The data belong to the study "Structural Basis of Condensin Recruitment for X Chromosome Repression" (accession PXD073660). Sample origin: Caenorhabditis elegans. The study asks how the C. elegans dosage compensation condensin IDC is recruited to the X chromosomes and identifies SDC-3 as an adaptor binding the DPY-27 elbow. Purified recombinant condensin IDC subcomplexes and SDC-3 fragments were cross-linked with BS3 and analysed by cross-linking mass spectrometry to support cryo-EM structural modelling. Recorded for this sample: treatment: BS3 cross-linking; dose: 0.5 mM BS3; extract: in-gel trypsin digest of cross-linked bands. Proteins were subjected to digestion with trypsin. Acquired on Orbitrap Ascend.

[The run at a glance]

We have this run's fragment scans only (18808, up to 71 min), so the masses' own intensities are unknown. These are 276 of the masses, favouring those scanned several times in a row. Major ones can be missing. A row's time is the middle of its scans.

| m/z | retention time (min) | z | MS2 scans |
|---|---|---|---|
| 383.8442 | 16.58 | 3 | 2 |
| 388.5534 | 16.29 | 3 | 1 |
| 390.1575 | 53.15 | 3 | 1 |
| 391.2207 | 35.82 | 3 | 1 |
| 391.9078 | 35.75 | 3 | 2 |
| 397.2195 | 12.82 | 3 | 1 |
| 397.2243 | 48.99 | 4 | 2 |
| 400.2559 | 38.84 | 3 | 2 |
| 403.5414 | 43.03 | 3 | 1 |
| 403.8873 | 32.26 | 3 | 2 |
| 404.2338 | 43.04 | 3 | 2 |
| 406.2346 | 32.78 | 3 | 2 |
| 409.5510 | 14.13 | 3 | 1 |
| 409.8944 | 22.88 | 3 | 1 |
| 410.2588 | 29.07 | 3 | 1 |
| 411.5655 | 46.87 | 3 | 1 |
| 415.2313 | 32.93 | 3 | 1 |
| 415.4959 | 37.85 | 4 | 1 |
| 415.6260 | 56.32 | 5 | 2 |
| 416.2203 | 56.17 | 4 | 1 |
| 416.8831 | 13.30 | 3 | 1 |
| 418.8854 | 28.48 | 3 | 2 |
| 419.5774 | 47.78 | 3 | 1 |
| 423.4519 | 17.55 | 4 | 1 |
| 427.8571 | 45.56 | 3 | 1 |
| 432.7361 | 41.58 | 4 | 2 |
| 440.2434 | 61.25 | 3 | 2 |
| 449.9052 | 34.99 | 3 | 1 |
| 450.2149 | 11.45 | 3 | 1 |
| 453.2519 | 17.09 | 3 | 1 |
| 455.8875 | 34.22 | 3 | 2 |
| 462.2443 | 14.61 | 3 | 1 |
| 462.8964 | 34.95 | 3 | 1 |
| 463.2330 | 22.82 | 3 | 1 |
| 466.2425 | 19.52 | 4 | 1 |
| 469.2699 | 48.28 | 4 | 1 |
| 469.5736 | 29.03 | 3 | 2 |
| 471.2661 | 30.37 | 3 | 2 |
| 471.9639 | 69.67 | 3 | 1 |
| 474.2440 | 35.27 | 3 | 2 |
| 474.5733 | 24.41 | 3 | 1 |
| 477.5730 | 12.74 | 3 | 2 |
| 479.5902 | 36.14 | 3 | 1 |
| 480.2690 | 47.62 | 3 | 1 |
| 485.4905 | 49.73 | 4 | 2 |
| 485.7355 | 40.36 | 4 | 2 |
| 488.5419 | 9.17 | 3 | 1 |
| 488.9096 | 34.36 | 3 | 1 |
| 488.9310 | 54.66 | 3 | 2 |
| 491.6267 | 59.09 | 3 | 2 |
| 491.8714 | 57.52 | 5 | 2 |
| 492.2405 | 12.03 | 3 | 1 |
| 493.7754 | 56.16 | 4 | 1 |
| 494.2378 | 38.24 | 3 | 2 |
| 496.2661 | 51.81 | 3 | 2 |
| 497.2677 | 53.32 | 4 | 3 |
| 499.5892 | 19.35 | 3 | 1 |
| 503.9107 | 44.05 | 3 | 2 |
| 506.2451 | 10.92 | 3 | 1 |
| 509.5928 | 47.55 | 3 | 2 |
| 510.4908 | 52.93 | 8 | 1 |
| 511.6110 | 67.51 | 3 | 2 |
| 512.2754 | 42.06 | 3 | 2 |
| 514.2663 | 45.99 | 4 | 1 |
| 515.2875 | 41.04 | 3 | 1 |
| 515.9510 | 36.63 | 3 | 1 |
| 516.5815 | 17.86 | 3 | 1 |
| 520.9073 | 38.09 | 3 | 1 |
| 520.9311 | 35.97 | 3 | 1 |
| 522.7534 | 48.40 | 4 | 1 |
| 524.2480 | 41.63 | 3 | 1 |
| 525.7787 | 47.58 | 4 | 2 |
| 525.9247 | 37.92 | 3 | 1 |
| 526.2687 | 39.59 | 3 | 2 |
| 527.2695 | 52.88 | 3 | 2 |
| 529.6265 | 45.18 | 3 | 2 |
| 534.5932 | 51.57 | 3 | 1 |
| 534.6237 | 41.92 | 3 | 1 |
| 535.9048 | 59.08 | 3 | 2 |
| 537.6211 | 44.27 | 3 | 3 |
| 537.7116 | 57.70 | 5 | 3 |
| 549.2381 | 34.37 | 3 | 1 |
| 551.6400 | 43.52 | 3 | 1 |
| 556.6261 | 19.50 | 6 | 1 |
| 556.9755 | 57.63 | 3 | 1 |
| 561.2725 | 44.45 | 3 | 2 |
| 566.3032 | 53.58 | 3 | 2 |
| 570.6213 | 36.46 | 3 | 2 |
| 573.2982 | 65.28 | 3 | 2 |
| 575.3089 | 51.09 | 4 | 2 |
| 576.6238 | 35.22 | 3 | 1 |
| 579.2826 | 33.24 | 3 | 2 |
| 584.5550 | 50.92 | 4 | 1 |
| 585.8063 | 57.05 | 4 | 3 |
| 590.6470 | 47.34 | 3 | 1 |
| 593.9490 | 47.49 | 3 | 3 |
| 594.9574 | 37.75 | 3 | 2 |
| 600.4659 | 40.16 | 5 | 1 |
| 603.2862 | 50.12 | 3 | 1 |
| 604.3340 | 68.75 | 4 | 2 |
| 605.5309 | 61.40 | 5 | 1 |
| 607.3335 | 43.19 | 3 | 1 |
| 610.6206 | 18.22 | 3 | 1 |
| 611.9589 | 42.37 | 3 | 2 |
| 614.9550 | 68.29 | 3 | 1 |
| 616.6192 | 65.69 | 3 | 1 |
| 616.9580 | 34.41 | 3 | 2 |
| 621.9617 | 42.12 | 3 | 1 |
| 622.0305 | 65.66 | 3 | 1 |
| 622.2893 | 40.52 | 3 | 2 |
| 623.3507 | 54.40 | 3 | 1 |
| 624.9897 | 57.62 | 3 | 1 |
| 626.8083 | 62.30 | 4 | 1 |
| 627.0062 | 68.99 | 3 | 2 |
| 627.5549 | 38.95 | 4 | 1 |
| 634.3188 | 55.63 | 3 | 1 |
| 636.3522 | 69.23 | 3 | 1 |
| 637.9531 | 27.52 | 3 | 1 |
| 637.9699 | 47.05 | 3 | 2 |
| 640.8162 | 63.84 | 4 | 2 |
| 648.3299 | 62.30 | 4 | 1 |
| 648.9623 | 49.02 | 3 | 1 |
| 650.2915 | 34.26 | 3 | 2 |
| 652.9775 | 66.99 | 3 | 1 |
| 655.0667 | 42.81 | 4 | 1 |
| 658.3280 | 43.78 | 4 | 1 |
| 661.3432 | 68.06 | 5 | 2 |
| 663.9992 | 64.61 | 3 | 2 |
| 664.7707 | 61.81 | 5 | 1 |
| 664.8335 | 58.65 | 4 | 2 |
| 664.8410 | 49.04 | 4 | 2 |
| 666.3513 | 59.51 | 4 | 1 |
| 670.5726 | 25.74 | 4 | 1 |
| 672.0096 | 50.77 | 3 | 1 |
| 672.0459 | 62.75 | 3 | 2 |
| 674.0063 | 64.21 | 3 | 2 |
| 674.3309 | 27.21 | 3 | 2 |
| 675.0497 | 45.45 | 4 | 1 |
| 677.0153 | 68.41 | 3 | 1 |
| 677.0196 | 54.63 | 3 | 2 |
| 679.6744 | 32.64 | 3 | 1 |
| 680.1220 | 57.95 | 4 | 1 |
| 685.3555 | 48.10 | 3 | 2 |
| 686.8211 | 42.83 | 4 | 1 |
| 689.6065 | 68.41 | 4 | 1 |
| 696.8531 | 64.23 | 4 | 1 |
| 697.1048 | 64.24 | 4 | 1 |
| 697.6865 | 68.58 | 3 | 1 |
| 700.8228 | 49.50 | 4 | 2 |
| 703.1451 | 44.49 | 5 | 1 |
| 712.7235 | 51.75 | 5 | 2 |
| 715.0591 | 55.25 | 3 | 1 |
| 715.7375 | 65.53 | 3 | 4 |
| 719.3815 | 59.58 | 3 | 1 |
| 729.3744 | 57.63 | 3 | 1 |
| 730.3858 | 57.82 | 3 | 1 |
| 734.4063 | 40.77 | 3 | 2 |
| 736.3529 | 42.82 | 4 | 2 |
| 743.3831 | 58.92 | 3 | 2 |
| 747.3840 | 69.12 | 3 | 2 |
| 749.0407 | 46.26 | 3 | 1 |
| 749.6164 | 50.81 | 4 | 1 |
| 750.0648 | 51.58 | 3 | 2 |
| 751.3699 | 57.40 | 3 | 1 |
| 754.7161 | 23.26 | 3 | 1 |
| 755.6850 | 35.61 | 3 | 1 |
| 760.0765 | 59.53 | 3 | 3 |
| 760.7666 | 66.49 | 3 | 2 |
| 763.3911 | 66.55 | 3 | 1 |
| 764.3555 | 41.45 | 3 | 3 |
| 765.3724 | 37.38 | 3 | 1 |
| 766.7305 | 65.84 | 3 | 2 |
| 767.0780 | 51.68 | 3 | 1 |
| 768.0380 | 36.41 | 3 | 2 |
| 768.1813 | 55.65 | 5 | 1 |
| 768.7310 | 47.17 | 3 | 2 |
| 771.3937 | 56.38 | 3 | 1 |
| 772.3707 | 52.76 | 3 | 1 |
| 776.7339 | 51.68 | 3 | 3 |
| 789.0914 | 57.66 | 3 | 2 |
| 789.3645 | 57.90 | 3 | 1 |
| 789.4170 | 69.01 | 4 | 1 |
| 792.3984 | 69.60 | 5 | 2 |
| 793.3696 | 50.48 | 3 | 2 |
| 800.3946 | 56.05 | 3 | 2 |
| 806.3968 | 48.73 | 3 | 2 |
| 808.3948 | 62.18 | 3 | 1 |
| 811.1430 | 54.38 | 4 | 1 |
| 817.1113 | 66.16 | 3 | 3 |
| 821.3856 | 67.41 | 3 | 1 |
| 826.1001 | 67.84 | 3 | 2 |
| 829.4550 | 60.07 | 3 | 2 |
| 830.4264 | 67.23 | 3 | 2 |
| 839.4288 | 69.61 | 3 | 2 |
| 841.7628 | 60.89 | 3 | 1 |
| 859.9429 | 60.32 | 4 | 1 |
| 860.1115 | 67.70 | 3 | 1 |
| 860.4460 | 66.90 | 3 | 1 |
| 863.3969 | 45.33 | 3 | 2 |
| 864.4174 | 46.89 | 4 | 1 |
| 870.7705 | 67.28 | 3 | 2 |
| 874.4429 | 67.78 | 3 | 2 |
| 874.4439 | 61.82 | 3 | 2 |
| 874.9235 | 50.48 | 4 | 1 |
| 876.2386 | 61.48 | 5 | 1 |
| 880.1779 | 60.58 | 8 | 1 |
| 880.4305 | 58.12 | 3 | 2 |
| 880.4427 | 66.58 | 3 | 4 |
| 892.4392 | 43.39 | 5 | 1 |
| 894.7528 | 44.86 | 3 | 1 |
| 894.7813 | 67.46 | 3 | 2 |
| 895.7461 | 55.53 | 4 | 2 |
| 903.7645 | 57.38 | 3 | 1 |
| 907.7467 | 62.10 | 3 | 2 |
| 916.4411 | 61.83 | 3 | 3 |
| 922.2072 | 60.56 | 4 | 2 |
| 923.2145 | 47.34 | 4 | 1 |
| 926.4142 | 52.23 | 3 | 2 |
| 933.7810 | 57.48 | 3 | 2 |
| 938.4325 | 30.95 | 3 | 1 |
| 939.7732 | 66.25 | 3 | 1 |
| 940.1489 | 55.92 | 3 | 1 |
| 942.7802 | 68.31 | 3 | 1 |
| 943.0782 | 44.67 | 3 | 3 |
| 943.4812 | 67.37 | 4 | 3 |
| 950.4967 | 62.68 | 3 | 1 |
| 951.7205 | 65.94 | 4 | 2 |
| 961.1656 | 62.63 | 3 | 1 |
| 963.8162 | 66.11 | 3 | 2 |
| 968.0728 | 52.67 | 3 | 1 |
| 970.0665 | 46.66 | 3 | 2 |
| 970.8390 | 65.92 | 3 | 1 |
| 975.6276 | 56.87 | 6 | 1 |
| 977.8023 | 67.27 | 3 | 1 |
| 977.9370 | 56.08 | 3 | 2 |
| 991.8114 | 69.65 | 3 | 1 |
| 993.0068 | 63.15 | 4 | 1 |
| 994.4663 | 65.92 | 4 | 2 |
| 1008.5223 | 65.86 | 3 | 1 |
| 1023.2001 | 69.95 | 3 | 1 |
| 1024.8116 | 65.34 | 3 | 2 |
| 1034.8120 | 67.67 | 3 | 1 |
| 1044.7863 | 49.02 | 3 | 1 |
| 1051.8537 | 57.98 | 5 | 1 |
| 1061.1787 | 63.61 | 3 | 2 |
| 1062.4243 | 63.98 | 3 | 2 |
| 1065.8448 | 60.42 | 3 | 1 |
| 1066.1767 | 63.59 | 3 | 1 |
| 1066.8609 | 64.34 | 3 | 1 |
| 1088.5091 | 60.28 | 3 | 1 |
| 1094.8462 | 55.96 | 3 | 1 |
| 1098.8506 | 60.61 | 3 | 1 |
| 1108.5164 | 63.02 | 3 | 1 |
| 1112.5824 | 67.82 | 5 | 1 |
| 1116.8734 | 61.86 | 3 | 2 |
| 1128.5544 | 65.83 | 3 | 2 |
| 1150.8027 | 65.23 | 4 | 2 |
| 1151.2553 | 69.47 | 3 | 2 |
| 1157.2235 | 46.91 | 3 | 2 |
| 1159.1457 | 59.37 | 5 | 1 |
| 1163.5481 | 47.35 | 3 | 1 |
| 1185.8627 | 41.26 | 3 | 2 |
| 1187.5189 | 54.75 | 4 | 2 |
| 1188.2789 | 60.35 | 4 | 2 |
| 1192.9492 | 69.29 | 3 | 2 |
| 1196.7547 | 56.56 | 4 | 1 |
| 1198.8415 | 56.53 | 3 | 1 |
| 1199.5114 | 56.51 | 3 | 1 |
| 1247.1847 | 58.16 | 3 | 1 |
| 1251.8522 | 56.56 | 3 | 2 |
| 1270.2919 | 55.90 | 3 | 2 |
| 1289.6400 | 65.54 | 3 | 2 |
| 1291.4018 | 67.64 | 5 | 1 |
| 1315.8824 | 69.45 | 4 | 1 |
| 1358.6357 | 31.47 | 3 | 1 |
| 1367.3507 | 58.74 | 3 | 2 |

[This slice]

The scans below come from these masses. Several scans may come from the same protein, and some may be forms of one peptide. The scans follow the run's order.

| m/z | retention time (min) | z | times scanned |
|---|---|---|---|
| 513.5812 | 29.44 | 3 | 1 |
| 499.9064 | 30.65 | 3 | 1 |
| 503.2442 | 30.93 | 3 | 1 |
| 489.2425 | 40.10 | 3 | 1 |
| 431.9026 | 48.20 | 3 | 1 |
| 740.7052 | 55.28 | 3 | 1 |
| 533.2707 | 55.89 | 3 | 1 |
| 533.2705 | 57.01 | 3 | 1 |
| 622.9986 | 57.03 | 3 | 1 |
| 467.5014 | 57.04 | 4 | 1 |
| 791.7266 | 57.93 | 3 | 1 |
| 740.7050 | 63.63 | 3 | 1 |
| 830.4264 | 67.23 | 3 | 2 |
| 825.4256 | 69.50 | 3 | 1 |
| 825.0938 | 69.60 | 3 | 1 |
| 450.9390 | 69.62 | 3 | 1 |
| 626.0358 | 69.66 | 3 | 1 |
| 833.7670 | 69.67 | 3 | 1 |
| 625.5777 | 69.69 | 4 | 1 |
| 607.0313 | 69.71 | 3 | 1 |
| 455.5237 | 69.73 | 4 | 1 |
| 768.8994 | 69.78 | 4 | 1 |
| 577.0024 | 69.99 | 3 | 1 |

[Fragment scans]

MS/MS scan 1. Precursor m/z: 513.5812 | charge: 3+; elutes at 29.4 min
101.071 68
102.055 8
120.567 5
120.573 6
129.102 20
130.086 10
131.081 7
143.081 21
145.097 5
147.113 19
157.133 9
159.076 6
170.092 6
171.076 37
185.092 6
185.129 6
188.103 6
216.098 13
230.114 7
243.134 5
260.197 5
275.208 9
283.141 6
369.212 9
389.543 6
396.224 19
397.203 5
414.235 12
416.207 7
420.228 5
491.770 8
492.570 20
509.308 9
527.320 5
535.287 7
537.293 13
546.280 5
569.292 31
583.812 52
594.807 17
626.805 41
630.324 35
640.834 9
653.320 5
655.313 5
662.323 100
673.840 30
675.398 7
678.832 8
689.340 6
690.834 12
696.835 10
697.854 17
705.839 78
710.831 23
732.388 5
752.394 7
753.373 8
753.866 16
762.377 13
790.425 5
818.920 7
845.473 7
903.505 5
Ions assigned: y1 at 147.113; y2 at 260.197; y3 at 420.228; y5 at 675.398; y6 at 790.425; y7 at 903.505; y9++ at 569.292; y10++ at 626.805; y11++ at 662.323; y12++ at 705.839; b2 at 216.098; y1-H2O at 129.102; y1-NH3 at 130.086; y9-CH4SO++ at 537.293; y10-CH4SO++ at 594.807; y11-CH4SO++ at 630.324; y11-H2O++ at 653.320; y12-CH4SO++ at 673.840; y12-H2O++ at 696.835; a1 at 101.071; a2 at 188.103; SA-CO internal at 131.081; SA internal at 159.076; RVC(+57.02) internal at 416.207
ID: (+57.02)-ASADSM(+15.99)IDRVC(+57.02)IK
Confidence: 0.35
Other candidates: something else, 0.65
Protein: Condensin complex subunit 1 (dpy-28, Q9U2M1), if the peptide is right

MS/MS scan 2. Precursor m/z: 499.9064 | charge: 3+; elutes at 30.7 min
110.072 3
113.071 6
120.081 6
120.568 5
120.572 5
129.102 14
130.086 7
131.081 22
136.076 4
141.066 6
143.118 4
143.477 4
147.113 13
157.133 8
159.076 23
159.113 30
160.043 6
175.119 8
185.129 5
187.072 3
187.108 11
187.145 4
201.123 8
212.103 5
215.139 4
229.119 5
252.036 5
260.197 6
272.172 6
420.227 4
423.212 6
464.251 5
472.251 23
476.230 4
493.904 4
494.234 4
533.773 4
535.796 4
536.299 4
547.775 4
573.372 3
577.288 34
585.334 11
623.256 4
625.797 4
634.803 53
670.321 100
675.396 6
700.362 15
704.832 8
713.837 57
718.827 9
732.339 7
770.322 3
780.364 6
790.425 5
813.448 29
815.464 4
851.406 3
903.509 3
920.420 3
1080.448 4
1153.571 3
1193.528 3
Ions assigned: y1 at 147.113; y2 at 260.197; y3 at 420.227; y5 at 675.396; y6 at 790.425; y7 at 903.509; y8++ at 533.773; y9 at 1153.571; y9++ at 577.288; y10++ at 634.803; y11++ at 670.321; y12++ at 713.837; y12+++ at 476.230; b2 at 159.076; y1-H2O at 129.102; y1-NH3 at 130.086; y10-H2O++ at 625.797; y12-H2O++ at 704.832; b2-H2O at 141.066; b3-H2O at 212.103; a2 at 131.081; parent-H2O+++ at 493.904; parent-NH3+++ at 494.234; AD internal at 187.072; ID-CO internal at 201.123; ID internal at 229.119
ID: ASADSM(+31.99)IDRVC(+57.02)IK
Confidence: 0.90
Protein: Condensin complex subunit 1 (dpy-28, Q9U2M1)

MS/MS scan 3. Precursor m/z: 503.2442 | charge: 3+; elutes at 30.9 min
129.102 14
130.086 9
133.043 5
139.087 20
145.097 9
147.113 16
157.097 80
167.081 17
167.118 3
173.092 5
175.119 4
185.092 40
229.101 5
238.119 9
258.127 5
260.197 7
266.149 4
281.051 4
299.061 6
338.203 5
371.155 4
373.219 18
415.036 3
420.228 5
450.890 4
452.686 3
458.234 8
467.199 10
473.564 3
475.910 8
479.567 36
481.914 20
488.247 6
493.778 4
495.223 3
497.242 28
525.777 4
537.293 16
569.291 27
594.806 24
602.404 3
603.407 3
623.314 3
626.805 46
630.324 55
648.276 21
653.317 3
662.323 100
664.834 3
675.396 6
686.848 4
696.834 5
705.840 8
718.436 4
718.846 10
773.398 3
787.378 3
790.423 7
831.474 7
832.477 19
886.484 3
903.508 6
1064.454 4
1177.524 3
Relative to scan 2, the neutral mass is about 10.01 Da heavier. Shared peaks include that scan's y1, y2, y3, y5, y6 and y7.
Ions assigned: y1 at 147.113; y2 at 260.197; y3 at 420.228; y5 at 675.396; y5++ at 338.203; y6 at 790.423; y7 at 903.508; y8++ at 525.777; y9++ at 569.291; y10++ at 626.805; y11++ at 662.323; y12++ at 705.840; b2 at 185.092; b4 at 371.155; b9++ at 495.223; y1-H2O at 129.102; y1-NH3 at 130.086; y6-NH3 at 773.398; y7-NH3 at 886.484; y8-CH4SO++ at 493.778; y9-CH4SO++ at 537.293; y10-CH4SO++ at 594.806; y11-CH4SO++ at 630.324; y11-H2O++ at 653.317; y12-H2O++ at 696.834; b2-H2O at 167.081; b3-H2O at 238.119; a2 at 157.097; parent-CH4SO+++ at 481.914; parent-H2O+++ at 497.242; imm. C(cam) at 133.043
ID: (+26.02)-ASADSM(+15.99)IDRVC(+57.02)IK
Confidence: 0.80
Other candidates: something else, 0.20
Protein: Condensin complex subunit 1 (dpy-28, Q9U2M1), if the peptide is right

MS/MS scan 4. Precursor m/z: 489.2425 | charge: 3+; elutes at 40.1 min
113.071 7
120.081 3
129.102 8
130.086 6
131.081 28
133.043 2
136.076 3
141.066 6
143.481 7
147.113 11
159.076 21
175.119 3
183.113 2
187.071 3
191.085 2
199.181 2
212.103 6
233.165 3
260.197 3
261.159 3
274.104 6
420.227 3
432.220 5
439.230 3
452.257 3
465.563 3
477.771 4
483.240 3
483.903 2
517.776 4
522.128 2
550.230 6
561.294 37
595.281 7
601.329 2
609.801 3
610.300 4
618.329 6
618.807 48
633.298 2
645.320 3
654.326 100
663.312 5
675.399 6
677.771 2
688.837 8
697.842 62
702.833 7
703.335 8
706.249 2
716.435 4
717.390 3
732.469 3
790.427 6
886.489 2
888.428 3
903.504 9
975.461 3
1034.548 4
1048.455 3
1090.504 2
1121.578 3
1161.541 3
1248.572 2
Relative to scan 2, the neutral mass is about 31.99 Da lighter. Shared peaks include scan 2's b2, y1, y2, y3, y5, y6 and y7. Shifted by that mass, divided by the ion's charge: that scan's y8++ to 517.776, y9 to 1121.578, y9++ to 561.294, y10++ to 618.807, y11++ to 654.326.
Ions assigned: y1 at 147.113; y2 at 260.197; y3 at 420.227; y5 at 675.399; y6 at 790.427; y7 at 903.504; y7++ at 452.257; y8 at 1034.548; y8++ at 517.776; y9 at 1121.578; y9++ at 561.294; y10++ at 618.807; y11++ at 654.326; y12++ at 697.842; y12+++ at 465.563; b2 at 159.076; y1-H2O at 129.102; y1-NH3 at 130.086; y7-NH3 at 886.489; y10-H2O++ at 609.801; y11-H2O++ at 645.320; y12-H2O++ at 688.837; b2-H2O at 141.066; b3-H2O at 212.103; a2 at 131.081; parent-H2O+++ at 483.240; AD internal at 187.071; SAD internal at 274.104; imm. C(cam) at 133.043; y10-H2O++ M+1 at 610.300
ID: ASADSMIDRVC(+57.02)IK
Confidence: 0.99
Protein: Condensin complex subunit 1 (dpy-28, Q9U2M1)

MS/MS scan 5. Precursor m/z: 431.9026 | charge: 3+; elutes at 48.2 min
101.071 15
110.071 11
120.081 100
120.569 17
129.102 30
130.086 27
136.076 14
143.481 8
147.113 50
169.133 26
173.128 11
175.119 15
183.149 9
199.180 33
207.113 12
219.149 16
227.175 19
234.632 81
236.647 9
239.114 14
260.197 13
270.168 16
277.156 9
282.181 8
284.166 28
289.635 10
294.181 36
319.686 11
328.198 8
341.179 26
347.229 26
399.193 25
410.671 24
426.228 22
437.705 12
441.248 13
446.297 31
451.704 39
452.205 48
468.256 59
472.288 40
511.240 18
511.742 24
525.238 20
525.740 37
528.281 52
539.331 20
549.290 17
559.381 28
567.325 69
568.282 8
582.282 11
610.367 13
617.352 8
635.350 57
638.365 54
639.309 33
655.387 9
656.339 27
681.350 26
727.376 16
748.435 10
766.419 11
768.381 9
Ions assigned: y1 at 147.113; y2 at 294.181; y3 at 441.248; y4 at 528.281; y5 at 656.339; y6 at 727.376; y9++ at 549.290; b4 at 468.256; b4++ at 234.632; b5 at 567.325; b5++ at 284.166; b6 at 638.365; b6++ at 319.686; b7 at 766.419; y1-H2O at 129.102; y1-NH3 at 130.086; y2-NH3 at 277.156; y5-NH3 at 639.309; a2 at 169.133; a5 at 539.331; a6 at 610.367; parent-NH3+++ at 426.228; imm. Q at 101.071; imm. F at 120.081
ID: (+26.02)-AVRDVAQSFFK
Confidence: 0.85
Other candidates: something else, 0.15
Protein: Condensin complex subunit 1 (dpy-28, Q9U2M1)

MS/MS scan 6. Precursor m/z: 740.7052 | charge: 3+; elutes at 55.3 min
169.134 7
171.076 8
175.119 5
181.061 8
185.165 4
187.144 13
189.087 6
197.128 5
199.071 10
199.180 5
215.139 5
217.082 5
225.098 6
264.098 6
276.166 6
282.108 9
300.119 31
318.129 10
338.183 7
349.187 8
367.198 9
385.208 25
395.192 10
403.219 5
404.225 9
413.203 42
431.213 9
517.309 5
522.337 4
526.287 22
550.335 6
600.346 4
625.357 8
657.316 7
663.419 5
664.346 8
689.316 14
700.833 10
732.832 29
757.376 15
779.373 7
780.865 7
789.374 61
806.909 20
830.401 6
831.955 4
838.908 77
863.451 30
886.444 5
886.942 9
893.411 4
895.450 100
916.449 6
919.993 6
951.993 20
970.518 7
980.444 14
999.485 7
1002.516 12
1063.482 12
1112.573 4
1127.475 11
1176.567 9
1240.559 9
Ions assigned: y1 at 175.119; y2 at 276.166; y3 at 404.225; y4 at 517.309; y5 at 664.346; y6 at 779.373; y7 at 893.411; y8 at 980.444; y9 at 1127.475; y10 at 1240.559; y11++ at 689.316; y12++ at 732.832; y13++ at 789.374; y14++ at 838.908; y15++ at 895.450; y16++ at 951.993; y17++ at 1002.516; b2 at 217.082; b3 at 318.129; b4 at 431.213; y5-CH4SO at 600.346; y8-CH4SO at 916.449; y9-CH4SO at 1063.482; y10-CH4SO at 1176.567; y11-CH4SO++ at 657.316; y12-CH4SO++ at 700.833; y13-CH4SO++ at 757.376; y13-NH3++ at 780.865; y14-CH4SO++ at 806.909; y14-NH3++ at 830.401; y15-CH4SO++ at 863.451; y15-H2O++ at 886.444; y15-NH3++ at 886.942; y16-CH4SO++ at 919.993; y17-CH4SO++ at 970.518; b2-H2O at 199.071; b3-H2O at 300.119; b4-H2O at 413.203; b5-H2O at 526.287; b6-H2O at 625.357; a2 at 189.087; a4 at 403.219; TI-CO internal at 187.144; TI-H2O internal at 197.128; TI internal at 215.139; SH internal at 225.098; LSH internal at 338.183
ID: ESTILVLSHLM(+15.99)SNDM(+15.99)IQTR
Confidence: 0.99
Protein: Condensin complex subunit 1 (dpy-28, Q9U2M1)

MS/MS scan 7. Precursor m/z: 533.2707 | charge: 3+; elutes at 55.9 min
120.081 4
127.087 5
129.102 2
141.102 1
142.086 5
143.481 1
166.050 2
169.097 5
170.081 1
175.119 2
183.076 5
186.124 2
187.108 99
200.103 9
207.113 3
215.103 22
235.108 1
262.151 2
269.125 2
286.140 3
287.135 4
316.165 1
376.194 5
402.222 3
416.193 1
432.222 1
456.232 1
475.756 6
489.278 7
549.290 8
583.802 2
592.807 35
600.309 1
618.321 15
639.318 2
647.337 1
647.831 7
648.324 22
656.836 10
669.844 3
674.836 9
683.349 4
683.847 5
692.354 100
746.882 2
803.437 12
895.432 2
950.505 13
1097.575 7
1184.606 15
Ions assigned: y1 at 175.119; y2 at 262.151; y3 at 376.194; y4 at 489.278; y5 at 618.321; y6 at 803.437; y6++ at 402.222; y7 at 950.505; y7++ at 475.756; y8 at 1097.575; y8++ at 549.290; y9 at 1184.606; y9++ at 592.807; y10++ at 656.836; y11++ at 692.354; b2 at 215.103; b3 at 286.140; y5-H2O at 600.309; y9-H2O++ at 583.802; y10-H2O++ at 647.831; y10-NH3++ at 648.324; y11-H2O++ at 683.349; y11-NH3++ at 683.847; a2 at 187.108; AQ internal at 200.103; SF-CO internal at 207.113; SF internal at 235.108; AQS-H2O internal at 269.125; AQS internal at 287.135; imm. F at 120.081
ID: DVAQSFFK(+57.02)ELNSR
Confidence: 0.75
Other candidates: something else, 0.25
Protein: Condensin complex subunit 1 (dpy-28, Q9U2M1), if the peptide is right

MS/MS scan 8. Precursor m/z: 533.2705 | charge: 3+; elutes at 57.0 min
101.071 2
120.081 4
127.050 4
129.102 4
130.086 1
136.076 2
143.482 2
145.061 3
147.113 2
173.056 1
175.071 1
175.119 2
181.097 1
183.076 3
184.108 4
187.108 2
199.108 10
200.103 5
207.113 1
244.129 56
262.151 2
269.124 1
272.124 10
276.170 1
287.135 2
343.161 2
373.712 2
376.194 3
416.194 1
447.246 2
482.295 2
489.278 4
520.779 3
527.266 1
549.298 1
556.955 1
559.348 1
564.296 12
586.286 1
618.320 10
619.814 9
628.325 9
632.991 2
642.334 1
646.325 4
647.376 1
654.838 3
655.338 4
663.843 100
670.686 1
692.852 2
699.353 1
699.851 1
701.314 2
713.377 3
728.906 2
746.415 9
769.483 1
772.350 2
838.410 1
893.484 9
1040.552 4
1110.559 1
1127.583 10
Ions assigned: y1 at 175.119; y2 at 262.151; y3 at 376.194; y4 at 489.278; y5 at 618.320; y6 at 746.415; y6++ at 373.712; y7 at 893.484; y7++ at 447.246; y8 at 1040.552; y8++ at 520.779; y9 at 1127.583; y9++ at 564.296; y10++ at 628.325; y11++ at 663.843; y12++ at 713.377; b1 at 173.056; b2 at 272.124; b3 at 343.161; y9-NH3 at 1110.559; y10-NH3++ at 619.814; y11-H2O++ at 654.838; a1 at 145.061; a2 at 244.129; parent-H2O+++ at 527.266; AQ internal at 200.103; AQS-H2O internal at 269.124; FK internal at 276.170; AQS internal at 287.135; imm. Q at 101.071; imm. F at 120.081; y11-H2O++ M+1 at 655.338
ID: (+57.02)-DVAQSFFKELNSR
Confidence: 0.55
Other candidates: D(+57.02)VAQSFFKELNSR, 0.35
The doubt is over which residue is modified.
Protein: Condensin complex subunit 1 (dpy-28, Q9U2M1)

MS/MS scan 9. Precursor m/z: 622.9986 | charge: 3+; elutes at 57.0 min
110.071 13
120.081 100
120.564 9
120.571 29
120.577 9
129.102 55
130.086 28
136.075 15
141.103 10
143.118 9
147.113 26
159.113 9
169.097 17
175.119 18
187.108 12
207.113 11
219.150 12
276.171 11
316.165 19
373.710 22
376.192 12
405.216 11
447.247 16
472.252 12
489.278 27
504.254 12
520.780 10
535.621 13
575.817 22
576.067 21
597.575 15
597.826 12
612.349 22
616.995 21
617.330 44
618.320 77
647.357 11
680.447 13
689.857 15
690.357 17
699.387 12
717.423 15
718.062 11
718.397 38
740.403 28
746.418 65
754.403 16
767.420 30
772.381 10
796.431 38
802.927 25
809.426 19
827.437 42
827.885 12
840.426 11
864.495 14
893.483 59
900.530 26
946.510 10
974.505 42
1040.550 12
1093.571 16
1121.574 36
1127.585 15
Ions assigned: y1 at 175.119; y3 at 376.192; y4 at 489.278; y5 at 618.320; y6 at 746.418; y6++ at 373.710; y7 at 893.483; y7++ at 447.247; y8 at 1040.550; y8++ at 520.780; y9 at 1127.585; b6 at 612.349; b7 at 740.403; b8 at 827.437; b9 at 974.505; b10 at 1121.574; b12++ at 689.857; y4-NH3 at 472.252; y14-NH3++ at 840.426; b8-H2O at 809.426; b8-H2O++ at 405.216; a2 at 143.118; a9 at 946.510; parent-H2O+++ at 616.995; parent-NH3+++ at 617.330; FK internal at 276.171; imm. F at 120.081; b12++ M+1 at 690.357
ID: AVRDVAQSFFKELNSR
Confidence: 0.99
Protein: Condensin complex subunit 1 (dpy-28, Q9U2M1)

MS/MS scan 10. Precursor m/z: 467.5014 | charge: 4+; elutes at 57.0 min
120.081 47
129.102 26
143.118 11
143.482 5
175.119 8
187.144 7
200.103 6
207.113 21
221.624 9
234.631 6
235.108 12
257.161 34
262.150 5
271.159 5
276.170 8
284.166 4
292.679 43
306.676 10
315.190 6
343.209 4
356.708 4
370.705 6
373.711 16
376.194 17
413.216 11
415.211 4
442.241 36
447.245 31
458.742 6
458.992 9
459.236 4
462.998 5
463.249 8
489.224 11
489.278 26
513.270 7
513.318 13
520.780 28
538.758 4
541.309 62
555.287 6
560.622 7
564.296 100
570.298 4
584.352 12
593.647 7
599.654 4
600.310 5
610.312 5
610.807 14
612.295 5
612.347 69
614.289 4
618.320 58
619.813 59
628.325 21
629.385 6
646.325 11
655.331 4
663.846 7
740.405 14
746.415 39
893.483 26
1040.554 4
Same neutral mass as scan 9, at another charge and at about the same time. Recurring here: scan 9's y4, y5, y6, y6++, y7, y7++, y8 and y8++.
Ions assigned: y1 at 175.119; y2 at 262.150; y3 at 376.194; y4 at 489.278; y5 at 618.320; y6 at 746.415; y6++ at 373.711; y7 at 893.483; y7++ at 447.245; y8 at 1040.554; y8++ at 520.780; y9++ at 564.296; y10++ at 628.325; y11++ at 663.846; b4 at 442.241; b4++ at 221.624; b5 at 541.309; b5++ at 271.159; b6 at 612.347; b6++ at 306.676; b7 at 740.405; b7++ at 370.705; y5-H2O at 600.310; y9-H2O++ at 555.287; y10-NH3++ at 619.813; y11-NH3++ at 655.331; a2 at 143.118; a5 at 513.318; a6 at 584.352; parent-H2O++++ at 462.998; parent-NH3++++ at 463.249; AQ internal at 200.103; SF-CO internal at 207.113; SF internal at 235.108; FK internal at 276.170; imm. F at 120.081
ID: AVRDVAQSFFKELNSR
Confidence: 0.99
Protein: Condensin complex subunit 1 (dpy-28, Q9U2M1)

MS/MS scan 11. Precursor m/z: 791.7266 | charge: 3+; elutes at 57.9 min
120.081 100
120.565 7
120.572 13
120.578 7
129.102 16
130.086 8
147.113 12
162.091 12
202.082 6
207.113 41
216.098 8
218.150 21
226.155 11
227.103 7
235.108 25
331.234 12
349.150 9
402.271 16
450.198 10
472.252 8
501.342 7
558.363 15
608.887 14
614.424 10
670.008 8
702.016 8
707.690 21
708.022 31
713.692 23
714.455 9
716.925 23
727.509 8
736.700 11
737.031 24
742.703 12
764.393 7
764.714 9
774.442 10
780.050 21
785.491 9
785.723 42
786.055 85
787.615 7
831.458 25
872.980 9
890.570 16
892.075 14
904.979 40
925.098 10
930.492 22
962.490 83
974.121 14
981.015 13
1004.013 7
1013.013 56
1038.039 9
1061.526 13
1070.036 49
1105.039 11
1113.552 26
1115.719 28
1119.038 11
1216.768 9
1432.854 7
Ions assigned: y1 at 147.113; y2 at 218.150; y3 at 331.234; y4 at 402.271; y5 at 501.342; y6 at 614.424; y7 at 727.509; y8 at 890.570; y10 at 1115.719; y10++ at 558.363; y11 at 1216.768; y11++ at 608.887; y13++ at 716.925; y14++ at 774.442; y15++ at 831.458; y16++ at 904.979; y17++ at 962.490; y18++ at 1013.013; y19++ at 1070.036; y19+++ at 713.692; y20++ at 1113.552; y20+++ at 742.703; b2 at 235.108; b3 at 349.150; b4 at 450.198; y1-H2O at 129.102; y1-NH3 at 130.086; y16-CH4SO++ at 872.980; y17-CH4SO++ at 930.492; y18-CH4SO++ at 981.015; y18-H2O++ at 1004.013; y19-CH4SO++ at 1038.039; y19-NH3++ at 1061.526; a2 at 207.113; parent-H2O+++ at 785.723; parent-NH3+++ at 786.055; SN internal at 202.082; NT internal at 216.098; PK internal at 226.155; PKYLLV internal at 714.455; imm. F at 120.081
ID: FSNTDM(+15.99)NDSETPKYLLVALAK
Confidence: 0.99
Protein: Condensin complex subunit 1 (dpy-28, Q9U2M1)

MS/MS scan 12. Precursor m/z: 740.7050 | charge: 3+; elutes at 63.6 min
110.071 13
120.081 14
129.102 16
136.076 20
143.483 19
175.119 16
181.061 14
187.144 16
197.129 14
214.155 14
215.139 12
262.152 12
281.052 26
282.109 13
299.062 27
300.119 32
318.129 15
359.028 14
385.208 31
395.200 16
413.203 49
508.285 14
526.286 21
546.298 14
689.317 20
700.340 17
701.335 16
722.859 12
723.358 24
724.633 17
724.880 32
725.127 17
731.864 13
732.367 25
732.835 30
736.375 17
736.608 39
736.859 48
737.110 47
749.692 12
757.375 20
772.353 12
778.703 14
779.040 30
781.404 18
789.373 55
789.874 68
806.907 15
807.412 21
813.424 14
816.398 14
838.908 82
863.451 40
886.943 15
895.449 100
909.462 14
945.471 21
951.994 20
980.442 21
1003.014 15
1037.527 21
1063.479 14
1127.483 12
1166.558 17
Same precursor as scan 6, but 8 min later. The peaks in common include that scan's y8, y9, y11++, y12++, y13++, y14++, y15++ and y16++.
Ions assigned: y1 at 175.119; y8 at 980.442; y9 at 1127.483; y11++ at 689.317; y12++ at 732.835; y13++ at 789.373; y14++ at 838.908; y15++ at 895.449; y16++ at 951.994; b3 at 318.129; y9-CH4SO at 1063.479; y13-CH4SO++ at 757.375; y14-CH4SO++ at 806.907; y15-CH4SO++ at 863.451; y15-NH3++ at 886.943; y18-NH3++ at 1037.527; b3-H2O at 300.119; b4-H2O at 413.203; b5-H2O at 526.286; imm. H at 110.071; y13++ M+1 at 789.874; y14-CH4SO++ M+1 at 807.412
ID: ESTILVLSHLM(+15.99)SNDM(+15.99)IQTR
Confidence: 0.99
Protein: Condensin complex subunit 1 (dpy-28, Q9U2M1)

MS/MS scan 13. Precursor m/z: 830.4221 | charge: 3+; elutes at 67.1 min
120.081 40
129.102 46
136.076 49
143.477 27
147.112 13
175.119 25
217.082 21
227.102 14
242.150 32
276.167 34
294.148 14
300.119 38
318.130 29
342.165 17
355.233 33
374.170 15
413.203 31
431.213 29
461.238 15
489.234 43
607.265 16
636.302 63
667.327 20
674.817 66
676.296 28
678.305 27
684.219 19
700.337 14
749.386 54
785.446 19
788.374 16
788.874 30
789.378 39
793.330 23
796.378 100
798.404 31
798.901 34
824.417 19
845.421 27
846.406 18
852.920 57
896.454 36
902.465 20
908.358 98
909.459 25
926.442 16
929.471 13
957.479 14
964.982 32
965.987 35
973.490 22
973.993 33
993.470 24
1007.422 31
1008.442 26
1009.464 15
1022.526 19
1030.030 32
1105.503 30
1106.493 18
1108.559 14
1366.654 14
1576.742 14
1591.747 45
Ions assigned: y1 at 175.119; y6 at 676.296; y7 at 789.378; y9 at 1105.503; y13 at 1591.747; y13++ at 796.378; y14++ at 852.920; y15++ at 909.459; y16++ at 973.490; y17++ at 1030.030; b2 at 217.082; b3 at 318.130; b4 at 431.213; b7 at 785.446; y11-NH3++ at 674.817; y16-NH3++ at 964.982; b3-H2O at 300.119; b4-H2O at 413.203; parent-H2O+++ at 824.417; PE internal at 227.102; IQ internal at 242.150; IIQ internal at 355.233; PEF internal at 374.170; imm. F at 120.081; imm. Y at 136.076; y16++ M+1 at 973.993
ID: TDTIIQLLPEFLYH(+15.99)LSNGNER
Confidence: 0.15
Other candidates: TDTIIQLLP(+15.99)EFLYHLSNGNER, 0.10; something else, 0.75
The doubt is over which residue is modified.
Protein: Condensin complex subunit 1 (dpy-28, Q9U2M1), if the peptide is right

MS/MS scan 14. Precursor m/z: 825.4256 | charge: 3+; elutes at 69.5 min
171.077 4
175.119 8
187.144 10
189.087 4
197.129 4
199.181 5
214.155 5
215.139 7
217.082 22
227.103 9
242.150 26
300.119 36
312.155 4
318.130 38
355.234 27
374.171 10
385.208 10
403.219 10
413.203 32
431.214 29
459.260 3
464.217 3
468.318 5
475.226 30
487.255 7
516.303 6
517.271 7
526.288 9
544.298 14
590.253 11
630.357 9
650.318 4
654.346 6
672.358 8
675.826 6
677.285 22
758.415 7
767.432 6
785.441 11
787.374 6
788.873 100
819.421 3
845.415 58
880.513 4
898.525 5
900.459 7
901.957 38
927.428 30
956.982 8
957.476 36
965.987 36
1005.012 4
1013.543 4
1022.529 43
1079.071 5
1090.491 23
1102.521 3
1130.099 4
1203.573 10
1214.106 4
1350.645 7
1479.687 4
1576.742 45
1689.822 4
Ions assigned: y1 at 175.119; y4 at 475.226; y5 at 590.253; y6 at 677.285; y8 at 927.428; y8++ at 464.217; y9 at 1090.491; y10 at 1203.573; y11 at 1350.645; y11++ at 675.826; y12 at 1479.687; y13 at 1576.742; y13++ at 788.873; y14 at 1689.822; y14++ at 845.415; y15++ at 901.957; y16++ at 965.987; y17++ at 1022.529; y18++ at 1079.071; b2 at 217.082; b3 at 318.130; b4 at 431.214; b5 at 544.298; b6 at 672.358; b7 at 785.441; b8 at 898.525; y16-H2O++ at 956.982; y16-NH3++ at 957.476; b3-H2O at 300.119; b4-H2O at 413.203; b5-H2O at 526.288; b6-H2O at 654.346; b7-H2O at 767.432; b8-H2O at 880.513; a2 at 189.087; a4 at 403.219; a5 at 516.303; parent-H2O+++ at 819.421; TI-CO internal at 187.144; TI-H2O internal at 197.129; IQ-CO internal at 214.155; TI internal at 215.139; PE internal at 227.103; IQ internal at 242.150; IIQ internal at 355.234; PEF internal at 374.171; IIQL internal at 468.318; LPEF internal at 487.255; PEFLY internal at 650.318; PEFLYH internal at 787.374
ID: TDTIIQLLPEFLYHLSN(+0.98)GNER
Confidence: 0.99
Protein: Condensin complex subunit 1 (dpy-28, Q9U2M1)

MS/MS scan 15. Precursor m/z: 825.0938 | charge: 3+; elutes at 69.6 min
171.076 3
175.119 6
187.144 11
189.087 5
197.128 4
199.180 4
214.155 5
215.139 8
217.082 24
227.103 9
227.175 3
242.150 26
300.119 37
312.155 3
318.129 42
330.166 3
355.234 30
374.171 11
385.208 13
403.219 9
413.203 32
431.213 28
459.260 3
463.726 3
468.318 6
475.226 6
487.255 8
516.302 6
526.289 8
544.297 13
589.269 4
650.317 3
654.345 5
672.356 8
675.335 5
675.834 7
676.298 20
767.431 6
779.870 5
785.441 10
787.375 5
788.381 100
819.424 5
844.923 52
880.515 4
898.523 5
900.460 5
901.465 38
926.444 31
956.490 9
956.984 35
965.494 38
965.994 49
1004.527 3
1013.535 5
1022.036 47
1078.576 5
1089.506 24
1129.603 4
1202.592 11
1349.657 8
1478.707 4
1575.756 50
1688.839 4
Relative to scan 14, this peptide measures about 1.00 Da lighter. Shared peaks include scan 14's b3, b4, b5, b6, b7, b8, y1 and y4. Shifted by that mass, divided by the ion's charge: scan 14's y5 to 589.269, y6 to 676.298, y8 to 926.444, y8++ to 463.726, y9 to 1089.506.
Ions assigned: y1 at 175.119; y4 at 475.226; y5 at 589.269; y6 at 676.298; y8 at 926.444; y8++ at 463.726; y9 at 1089.506; y10 at 1202.592; y11 at 1349.657; y11++ at 675.335; y12 at 1478.707; y13 at 1575.756; y13++ at 788.381; y14 at 1688.839; y14++ at 844.923; y15++ at 901.465; y16++ at 965.494; y17++ at 1022.036; y18++ at 1078.576; b2 at 217.082; b3 at 318.129; b4 at 431.213; b5 at 544.297; b6 at 672.356; b7 at 785.441; b8 at 898.523; y13-NH3++ at 779.870; y16-H2O++ at 956.490; y16-NH3++ at 956.984; b3-H2O at 300.119; b4-H2O at 413.203; b5-H2O at 526.289; b6-H2O at 654.345; b7-H2O at 767.431; b8-H2O at 880.515; a2 at 189.087; a4 at 403.219; a5 at 516.302; parent-NH3+++ at 819.424; TI-CO internal at 187.144; TI-H2O internal at 197.128; II-CO internal at 199.180; IQ-CO internal at 214.155; TI internal at 215.139; PE internal at 227.103; II internal at 227.175; IQ internal at 242.150; DTI-H2O internal at 312.155; DTI internal at 330.166; IIQ internal at 355.234; PEF internal at 374.171; IIQL internal at 468.318; LPEF internal at 487.255; PEFLY internal at 650.317; PEFLYH internal at 787.375; y11++ M+1 at 675.834; y16++ M+1 at 965.994
ID: TDTIIQLLPEFLYHLSNGNER
Confidence: 0.99
Protein: Condensin complex subunit 1 (dpy-28, Q9U2M1)

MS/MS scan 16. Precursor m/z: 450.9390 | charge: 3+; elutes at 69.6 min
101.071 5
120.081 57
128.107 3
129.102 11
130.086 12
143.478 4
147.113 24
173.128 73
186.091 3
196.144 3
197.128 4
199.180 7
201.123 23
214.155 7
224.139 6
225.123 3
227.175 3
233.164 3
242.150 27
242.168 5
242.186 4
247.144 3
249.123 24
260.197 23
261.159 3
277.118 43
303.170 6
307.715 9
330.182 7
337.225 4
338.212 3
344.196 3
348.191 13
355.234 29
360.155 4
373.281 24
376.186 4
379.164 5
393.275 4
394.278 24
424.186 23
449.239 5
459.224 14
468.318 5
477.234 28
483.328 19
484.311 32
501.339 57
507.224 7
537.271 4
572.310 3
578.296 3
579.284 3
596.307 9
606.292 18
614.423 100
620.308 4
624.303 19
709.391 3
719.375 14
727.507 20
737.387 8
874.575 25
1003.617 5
Ions assigned: y1 at 147.113; y2 at 260.197; y3 at 373.281; y4 at 501.339; y5 at 614.423; y5++ at 307.715; y6 at 727.507; y7 at 874.575; y8 at 1003.617; b2 at 201.123; b3 at 348.191; b4 at 477.234; b5 at 624.303; b6 at 737.387; y1-H2O at 129.102; y1-NH3 at 130.086; y2-H2O at 242.186; y4-H2O at 483.328; y4-NH3 at 484.311; b3-H2O at 330.182; b4-H2O at 459.224; b5-H2O at 606.292; b6-H2O at 719.375; a2 at 173.128; a4 at 449.239; a5 at 596.307; a6 at 709.391; LI-CO internal at 199.180; IQ-CO internal at 214.155; LI internal at 227.175; FL-CO internal at 233.164; IQ internal at 242.150; VF internal at 247.144; FE-CO internal at 249.123; FL internal at 261.159; FE internal at 277.118; LIQ internal at 355.234; VFE internal at 376.186; FEF internal at 424.186; LIQL internal at 468.318; FEFL internal at 537.271; imm. Q at 101.071; imm. F at 120.081
ID: TVFEFLIQLLK
Confidence: 0.99
Protein: Condensin complex subunit 1 (dpy-28, Q9U2M1)

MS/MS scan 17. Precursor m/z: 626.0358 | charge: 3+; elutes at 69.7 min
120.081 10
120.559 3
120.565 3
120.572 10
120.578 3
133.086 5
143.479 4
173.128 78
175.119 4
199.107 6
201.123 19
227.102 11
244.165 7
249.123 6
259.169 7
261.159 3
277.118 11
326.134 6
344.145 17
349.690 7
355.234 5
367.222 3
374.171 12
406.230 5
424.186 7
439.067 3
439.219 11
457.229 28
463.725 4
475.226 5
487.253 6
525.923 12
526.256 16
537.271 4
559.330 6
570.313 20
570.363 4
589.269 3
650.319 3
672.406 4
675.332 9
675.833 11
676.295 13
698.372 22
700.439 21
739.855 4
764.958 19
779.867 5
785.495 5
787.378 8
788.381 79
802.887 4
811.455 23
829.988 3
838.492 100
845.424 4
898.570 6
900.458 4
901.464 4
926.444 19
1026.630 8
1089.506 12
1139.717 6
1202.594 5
Ions assigned: y2 at 244.165; y5 at 672.406; y6 at 785.495; y7 at 898.570; y8 at 1026.630; y9 at 1139.717; y9++ at 570.363; y11++ at 700.439; y12++ at 764.958; y13++ at 838.492; y13+++ at 559.330; b2 at 201.123; y3-NH3 at 355.234; a2 at 173.128; FEF internal at 424.186; FEFL internal at 537.271; imm. F at 120.081
ID: TVFEFLIQLLK(+57.02)DKPK
Confidence: 0.35
Other candidates: TVFEFLIQLLKDK(+57.02)PK, 0.20; TVFEFLIQLLKD(+57.02)KPK, 0.15; something else, 0.30
The doubt is over which residue is modified.
Protein: Condensin complex subunit 1 (dpy-28, Q9U2M1), if the peptide is right

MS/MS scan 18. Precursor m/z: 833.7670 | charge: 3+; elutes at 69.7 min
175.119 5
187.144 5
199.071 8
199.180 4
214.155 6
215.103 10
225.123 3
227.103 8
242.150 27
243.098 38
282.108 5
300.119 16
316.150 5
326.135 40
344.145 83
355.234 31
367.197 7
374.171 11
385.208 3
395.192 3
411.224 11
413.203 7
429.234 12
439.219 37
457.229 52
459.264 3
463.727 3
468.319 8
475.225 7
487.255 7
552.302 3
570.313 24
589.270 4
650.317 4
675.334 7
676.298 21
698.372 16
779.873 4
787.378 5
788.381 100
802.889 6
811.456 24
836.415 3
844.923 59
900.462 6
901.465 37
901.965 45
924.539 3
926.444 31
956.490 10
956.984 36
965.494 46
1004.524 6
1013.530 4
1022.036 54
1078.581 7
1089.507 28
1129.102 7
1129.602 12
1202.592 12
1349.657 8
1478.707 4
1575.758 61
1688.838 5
Relative to scan 15, the neutral mass is about 26.02 Da heavier. Recurring here: scan 15's y13, y13++, y14, y14++, y15++, y16++, y17++ and y18++. Shifted by that mass: that scan's b2 to 243.098, b3 to 344.145, b4 to 457.229, b5 to 570.313, b6 to 698.372.
Ions assigned: y1 at 175.119; y4 at 475.225; y5 at 589.270; y6 at 676.298; y7++ at 395.192; y8 at 926.444; y8++ at 463.727; y9 at 1089.507; y10 at 1202.592; y11 at 1349.657; y11++ at 675.334; y12 at 1478.707; y13 at 1575.758; y13++ at 788.381; y14 at 1688.838; y14++ at 844.923; y15++ at 901.465; y16++ at 965.494; y17++ at 1022.036; y18++ at 1078.581; y19++ at 1129.102; b2 at 243.098; b3 at 344.145; b4 at 457.229; b5 at 570.313; b6 at 698.372; b7 at 811.456; b8 at 924.539; y13-NH3++ at 779.873; y14-NH3++ at 836.415; y16-H2O++ at 956.490; y16-NH3++ at 956.984; y17-NH3++ at 1013.530; b3-H2O at 326.135; b4-H2O at 439.219; b5-H2O at 552.302; b17-NH3++ at 1004.524; a2 at 215.103; a3 at 316.150; a4 at 429.234; IQ-CO internal at 214.155; PE internal at 227.103; IQ internal at 242.150; IIQ internal at 355.234; PEF internal at 374.171; IIQL internal at 468.319; LPEF internal at 487.255; PEFLY internal at 650.317; PEFLYH internal at 787.378; y15++ M+1 at 901.965; y19++ M+1 at 1129.602
ID: (+26.02)-TDTIIQLLPEFLYHLSNGNER
Confidence: 0.85
Other candidates: something else, 0.15
Protein: Condensin complex subunit 1 (dpy-28, Q9U2M1)

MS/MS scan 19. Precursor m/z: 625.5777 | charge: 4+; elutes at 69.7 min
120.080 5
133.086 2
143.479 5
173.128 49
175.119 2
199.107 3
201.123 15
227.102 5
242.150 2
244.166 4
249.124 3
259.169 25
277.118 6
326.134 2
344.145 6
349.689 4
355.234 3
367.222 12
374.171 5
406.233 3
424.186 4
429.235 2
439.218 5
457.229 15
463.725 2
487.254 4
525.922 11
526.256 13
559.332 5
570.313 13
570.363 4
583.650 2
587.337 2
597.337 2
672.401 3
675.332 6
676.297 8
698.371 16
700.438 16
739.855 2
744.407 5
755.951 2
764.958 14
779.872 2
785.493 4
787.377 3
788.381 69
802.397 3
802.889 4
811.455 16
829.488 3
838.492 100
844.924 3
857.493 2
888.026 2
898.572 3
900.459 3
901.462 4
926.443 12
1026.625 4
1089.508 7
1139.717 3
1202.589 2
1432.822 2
The same neutral mass as scan 18, at another charge and at about the same time. Recurring here: that scan's y8, y8++, y9, y10, y11++, y13++, y14++ and y15++.
Ions assigned: y1 at 175.119; y6 at 676.297; y8 at 926.443; y8++ at 463.725; y9 at 1089.508; y10 at 1202.589; y11++ at 675.332; y12++ at 739.855; y13++ at 788.381; y13+++ at 525.922; y14++ at 844.924; y15++ at 901.462; b3 at 344.145; b4 at 457.229; b5 at 570.313; b6 at 698.371; b7 at 811.455; y13-NH3++ at 779.872; b3-H2O at 326.134; b4-H2O at 439.218; a4 at 429.235; IIQ internal at 355.234; PEF internal at 374.171; LPEF internal at 487.254; PEFLYH internal at 787.377; imm. F at 120.080; y13+++ M+1 at 526.256
ID: (+26.02)-TDTIIQLLPEFLYHLSNGNER
Confidence: 0.85
Other candidates: something else, 0.15
Protein: Condensin complex subunit 1 (dpy-28, Q9U2M1)

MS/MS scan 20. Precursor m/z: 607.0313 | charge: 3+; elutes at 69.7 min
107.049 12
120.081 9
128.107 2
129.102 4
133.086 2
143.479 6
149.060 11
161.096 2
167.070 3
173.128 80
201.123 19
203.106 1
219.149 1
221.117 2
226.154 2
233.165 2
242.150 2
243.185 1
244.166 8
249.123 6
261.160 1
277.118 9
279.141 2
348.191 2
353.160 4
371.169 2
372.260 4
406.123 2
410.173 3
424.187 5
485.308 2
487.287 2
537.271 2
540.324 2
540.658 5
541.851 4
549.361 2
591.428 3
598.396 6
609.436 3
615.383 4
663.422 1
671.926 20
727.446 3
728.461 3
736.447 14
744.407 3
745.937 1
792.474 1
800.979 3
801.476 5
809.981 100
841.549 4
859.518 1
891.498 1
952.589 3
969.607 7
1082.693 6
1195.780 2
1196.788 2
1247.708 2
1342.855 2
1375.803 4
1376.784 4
Against scan 16, the neutral mass is about 468.28 Da heavier. Recurring here: scan 16's b2 and b3. Shifted by that mass: scan 16's y1 to 615.383 (y5 here), y2 to 728.461 (y6 here), y3 to 841.549 (y7 here), y4 to 969.607 (y8 here), y5 to 1082.693 (y9 here).
Ions assigned: y2 at 244.166; y3 at 372.260; y4 at 487.287; y5 at 615.383; y6 at 728.461; y7 at 841.549; y8 at 969.607; y8++ at 485.308; y9 at 1082.693; y9++ at 541.851; y10 at 1195.780; y10++ at 598.396; y11 at 1342.855; y11++ at 671.926; y12++ at 736.447; y13++ at 809.981; y13+++ at 540.324; y14++ at 859.518; b2 at 201.123; b3 at 348.191; y1-H2O at 129.102; y2-H2O at 226.154; y8-NH3 at 952.589; y12-H2O++ at 727.446; y13-H2O++ at 800.979; y13-NH3++ at 801.476; a2 at 173.128; FL-CO internal at 233.165; IQ internal at 242.150; FE-CO internal at 249.123; FL internal at 261.160; FE internal at 277.118; FEF internal at 424.187; FEFL internal at 537.271; imm. F at 120.081; y13+++ M+1 at 540.658; y10 M+1 at 1196.788
ID: TVFEFLIQLLKDKPK
Confidence: 0.99
Protein: Condensin complex subunit 1 (dpy-28, Q9U2M1)

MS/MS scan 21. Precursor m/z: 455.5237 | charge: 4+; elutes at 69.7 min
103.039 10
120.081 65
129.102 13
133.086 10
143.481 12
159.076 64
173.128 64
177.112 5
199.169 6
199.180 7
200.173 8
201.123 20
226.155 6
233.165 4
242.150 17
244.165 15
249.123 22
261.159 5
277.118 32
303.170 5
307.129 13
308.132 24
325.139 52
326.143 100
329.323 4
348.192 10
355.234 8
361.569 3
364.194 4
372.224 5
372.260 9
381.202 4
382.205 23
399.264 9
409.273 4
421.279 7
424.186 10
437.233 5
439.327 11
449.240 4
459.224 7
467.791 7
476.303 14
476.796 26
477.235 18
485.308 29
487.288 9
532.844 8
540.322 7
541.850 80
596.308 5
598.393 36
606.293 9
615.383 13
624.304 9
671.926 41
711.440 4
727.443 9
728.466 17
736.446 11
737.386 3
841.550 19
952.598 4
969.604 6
The same neutral mass as scan 20, at another charge and at about the same time. Shared peaks include scan 20's y7, y8, y8++, y9++, y10++, y11++, y12++ and y13+++.
Ions assigned: y2 at 244.165; y3 at 372.260; y4 at 487.288; y5 at 615.383; y6 at 728.466; y7 at 841.550; y7++ at 421.279; y8 at 969.604; y8++ at 485.308; y9++ at 541.850; y9+++ at 361.569; y10++ at 598.393; y10+++ at 399.264; y11++ at 671.926; y12++ at 736.446; y13+++ at 540.322; b2 at 201.123; b3 at 348.192; b4 at 477.235; b5 at 624.304; b6 at 737.386; y1-H2O at 129.102; y2-H2O at 226.155; y3-NH3 at 355.234; y6-NH3 at 711.440; y8-H2O++ at 476.303; y8-NH3++ at 476.796; y9-H2O++ at 532.844; y12-H2O++ at 727.443; b4-H2O at 459.224; b5-H2O at 606.293; a2 at 173.128; a4 at 449.240; a5 at 596.308; FL-CO internal at 233.165; IQ internal at 242.150; FE-CO internal at 249.123; FL internal at 261.159; FE internal at 277.118; KDK internal at 372.224; FEF internal at 424.186; imm. F at 120.081
ID: TVFEFLIQLLKDKPK
Confidence: 0.99
Protein: Condensin complex subunit 1 (dpy-28, Q9U2M1)

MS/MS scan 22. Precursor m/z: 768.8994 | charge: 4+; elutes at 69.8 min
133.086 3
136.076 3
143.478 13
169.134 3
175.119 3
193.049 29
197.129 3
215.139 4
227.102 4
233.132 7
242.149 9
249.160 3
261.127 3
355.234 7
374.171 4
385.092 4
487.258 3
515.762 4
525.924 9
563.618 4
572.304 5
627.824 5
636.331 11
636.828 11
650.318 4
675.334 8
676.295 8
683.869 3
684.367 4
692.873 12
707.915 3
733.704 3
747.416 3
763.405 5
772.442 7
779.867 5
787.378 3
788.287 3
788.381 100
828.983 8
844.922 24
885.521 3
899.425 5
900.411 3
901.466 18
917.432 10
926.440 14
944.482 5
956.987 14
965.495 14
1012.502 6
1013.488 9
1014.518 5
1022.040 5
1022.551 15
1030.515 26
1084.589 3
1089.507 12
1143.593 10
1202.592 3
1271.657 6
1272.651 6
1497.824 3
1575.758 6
Against scan 15, this peptide measures about 599.31 Da heavier. The peaks in common include scan 15's y10, y11++, y13, y13++, y14++, y15++, y16++ and y17++. Shifted by that mass: scan 15's b3 to 917.432 (b8 here), b4 to 1030.515 (b9 here), b5 to 1143.593 (b10 here), b6 to 1271.657 (b11 here), b8 to 1497.824 (b13 here).
Ions assigned: y1 at 175.119; y6 at 676.295; y8 at 926.440; y9 at 1089.507; y10 at 1202.592; y11++ at 675.334; y13 at 1575.758; y13++ at 788.381; y13+++ at 525.924; y14++ at 844.922; y14+++ at 563.618; y15++ at 901.466; y16++ at 965.495; y17++ at 1022.040; b8 at 917.432; b9 at 1030.515; b9++ at 515.762; b10 at 1143.593; b10++ at 572.304; b11 at 1271.657; b11++ at 636.331; b12++ at 692.873; b13 at 1497.824; y13-NH3++ at 779.867; y16-NH3++ at 956.987; b8-H2O at 899.425; b8-NH3 at 900.411; b9-H2O at 1012.502; b9-NH3 at 1013.488; b11-NH3++ at 627.824; b12-H2O++ at 683.869; b12-NH3++ at 684.367; a2 at 215.139; PE internal at 227.102; IQ internal at 242.149; IIQ internal at 355.234; PEF internal at 374.171; LPEF internal at 487.258; PEFLY internal at 650.318; PEFLYH internal at 787.378; imm. Y at 136.076; b11++ M+1 at 636.828; b11 M+1 at 1272.651
ID: ELNSRTDTIIQLLPEFLYHLSNGNER
Confidence: 0.90
Protein: Condensin complex subunit 1 (dpy-28, Q9U2M1)

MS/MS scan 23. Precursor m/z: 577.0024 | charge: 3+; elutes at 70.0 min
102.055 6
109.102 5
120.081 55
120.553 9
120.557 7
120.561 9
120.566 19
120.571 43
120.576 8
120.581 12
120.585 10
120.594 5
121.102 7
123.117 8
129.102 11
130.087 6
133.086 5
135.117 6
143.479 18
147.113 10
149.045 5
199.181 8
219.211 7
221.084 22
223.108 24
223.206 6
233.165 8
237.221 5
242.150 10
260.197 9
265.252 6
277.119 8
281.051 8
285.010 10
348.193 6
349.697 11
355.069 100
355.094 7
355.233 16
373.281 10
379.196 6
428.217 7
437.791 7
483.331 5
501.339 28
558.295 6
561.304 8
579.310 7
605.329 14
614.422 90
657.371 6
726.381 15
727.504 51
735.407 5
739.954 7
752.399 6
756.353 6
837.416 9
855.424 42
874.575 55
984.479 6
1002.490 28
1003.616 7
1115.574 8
Relative to scan 16, this peptide measures about 378.19 Da heavier. Recurring here: scan 16's y1, y2, y3, y4, y5, y6, y7 and y8. Moved by the same mass: that scan's b2 to 579.310 (b5 here), b3 to 726.381 (b6 here), b4 to 855.424 (b7 here), b5 to 1002.490 (b8 here), b6 to 1115.574 (b9 here).
Ions assigned: y1 at 147.113; y2 at 260.197; y3 at 373.281; y4 at 501.339; y5 at 614.422; y6 at 727.504; y7 at 874.575; y7++ at 437.791; y8 at 1003.616; y12++ at 739.954; b3 at 379.196; b5 at 579.310; b6 at 726.381; b7 at 855.424; b7++ at 428.217; b8 at 1002.490; b9 at 1115.574; b9++ at 558.295; b12++ at 735.407; y1-H2O at 129.102; y1-NH3 at 130.087; y4-H2O at 483.331; b5-H2O at 561.304; b7-H2O at 837.416; b8-H2O at 984.479; a2 at 223.108; IQ internal at 242.150; FE internal at 277.119; TVF internal at 348.193; LIQ internal at 355.233; imm. E at 102.055; imm. F at 120.081
ID: SYKTVFEFLIQLLK
Confidence: 0.99
Protein: Condensin complex subunit 1 (dpy-28, Q9U2M1)

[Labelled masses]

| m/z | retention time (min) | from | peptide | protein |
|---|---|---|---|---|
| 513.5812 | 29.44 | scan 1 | (+57.02)-ASADSM(+15.99)IDRVC(+57.02)IK (only a guess) | dpy-28, if the peptide is right |
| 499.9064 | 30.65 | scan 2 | ASADSM(+31.99)IDRVC(+57.02)IK | dpy-28 |
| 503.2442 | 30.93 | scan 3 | (+26.02)-ASADSM(+15.99)IDRVC(+57.02)IK (uncertain) | dpy-28, if the peptide is right |
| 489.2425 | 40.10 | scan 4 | ASADSMIDRVC(+57.02)IK | dpy-28 |
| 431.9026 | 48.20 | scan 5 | (+26.02)-AVRDVAQSFFK | dpy-28 |
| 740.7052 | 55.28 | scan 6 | ESTILVLSHLM(+15.99)SNDM(+15.99)IQTR | dpy-28 |
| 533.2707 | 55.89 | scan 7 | DVAQSFFK(+57.02)ELNSR (uncertain) | dpy-28, if the peptide is right |
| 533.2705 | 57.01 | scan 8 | (+57.02)-DVAQSFFKELNSR (site uncertain) | dpy-28 |
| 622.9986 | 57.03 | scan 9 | AVRDVAQSFFKELNSR | dpy-28 |
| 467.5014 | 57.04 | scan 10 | AVRDVAQSFFKELNSR | dpy-28 |
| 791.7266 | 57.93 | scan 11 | FSNTDM(+15.99)NDSETPKYLLVALAK | dpy-28 |
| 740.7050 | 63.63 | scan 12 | ESTILVLSHLM(+15.99)SNDM(+15.99)IQTR | dpy-28 |
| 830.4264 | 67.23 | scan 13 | TDTIIQLLPEFLYH(+15.99)LSNGNER (only a guess) | dpy-28, if the peptide is right |
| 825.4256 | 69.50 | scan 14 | TDTIIQLLPEFLYHLSN(+0.98)GNER | dpy-28 |
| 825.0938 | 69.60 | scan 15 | TDTIIQLLPEFLYHLSNGNER | dpy-28 |
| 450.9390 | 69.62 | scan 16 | TVFEFLIQLLK | dpy-28 |
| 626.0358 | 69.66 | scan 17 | TVFEFLIQLLK(+57.02)DKPK (only a guess) | dpy-28, if the peptide is right |
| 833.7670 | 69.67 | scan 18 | (+26.02)-TDTIIQLLPEFLYHLSNGNER | dpy-28 |
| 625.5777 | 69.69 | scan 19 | (+26.02)-TDTIIQLLPEFLYHLSNGNER | dpy-28 |
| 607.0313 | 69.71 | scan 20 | TVFEFLIQLLKDKPK | dpy-28 |
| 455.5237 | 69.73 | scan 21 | TVFEFLIQLLKDKPK | dpy-28 |
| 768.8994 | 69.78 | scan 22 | ELNSRTDTIIQLLPEFLYHLSNGNER | dpy-28 |
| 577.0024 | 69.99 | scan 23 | SYKTVFEFLIQLLK | dpy-28 |

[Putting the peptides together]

- Scans 2, 4, 5, 6, 8, 9, 10, 11, 12, 14, 15, 16, 18, 19, 20, 21, 22 and 23: 11 peptides of Condensin complex subunit 1 (dpy-28, Q9U2M1). These scans cover residues 1218-1236, 1252-1288 and 1293-1344 of its 1499 residues. Scans 1, 3, 7, 13 and 17 may belong here too.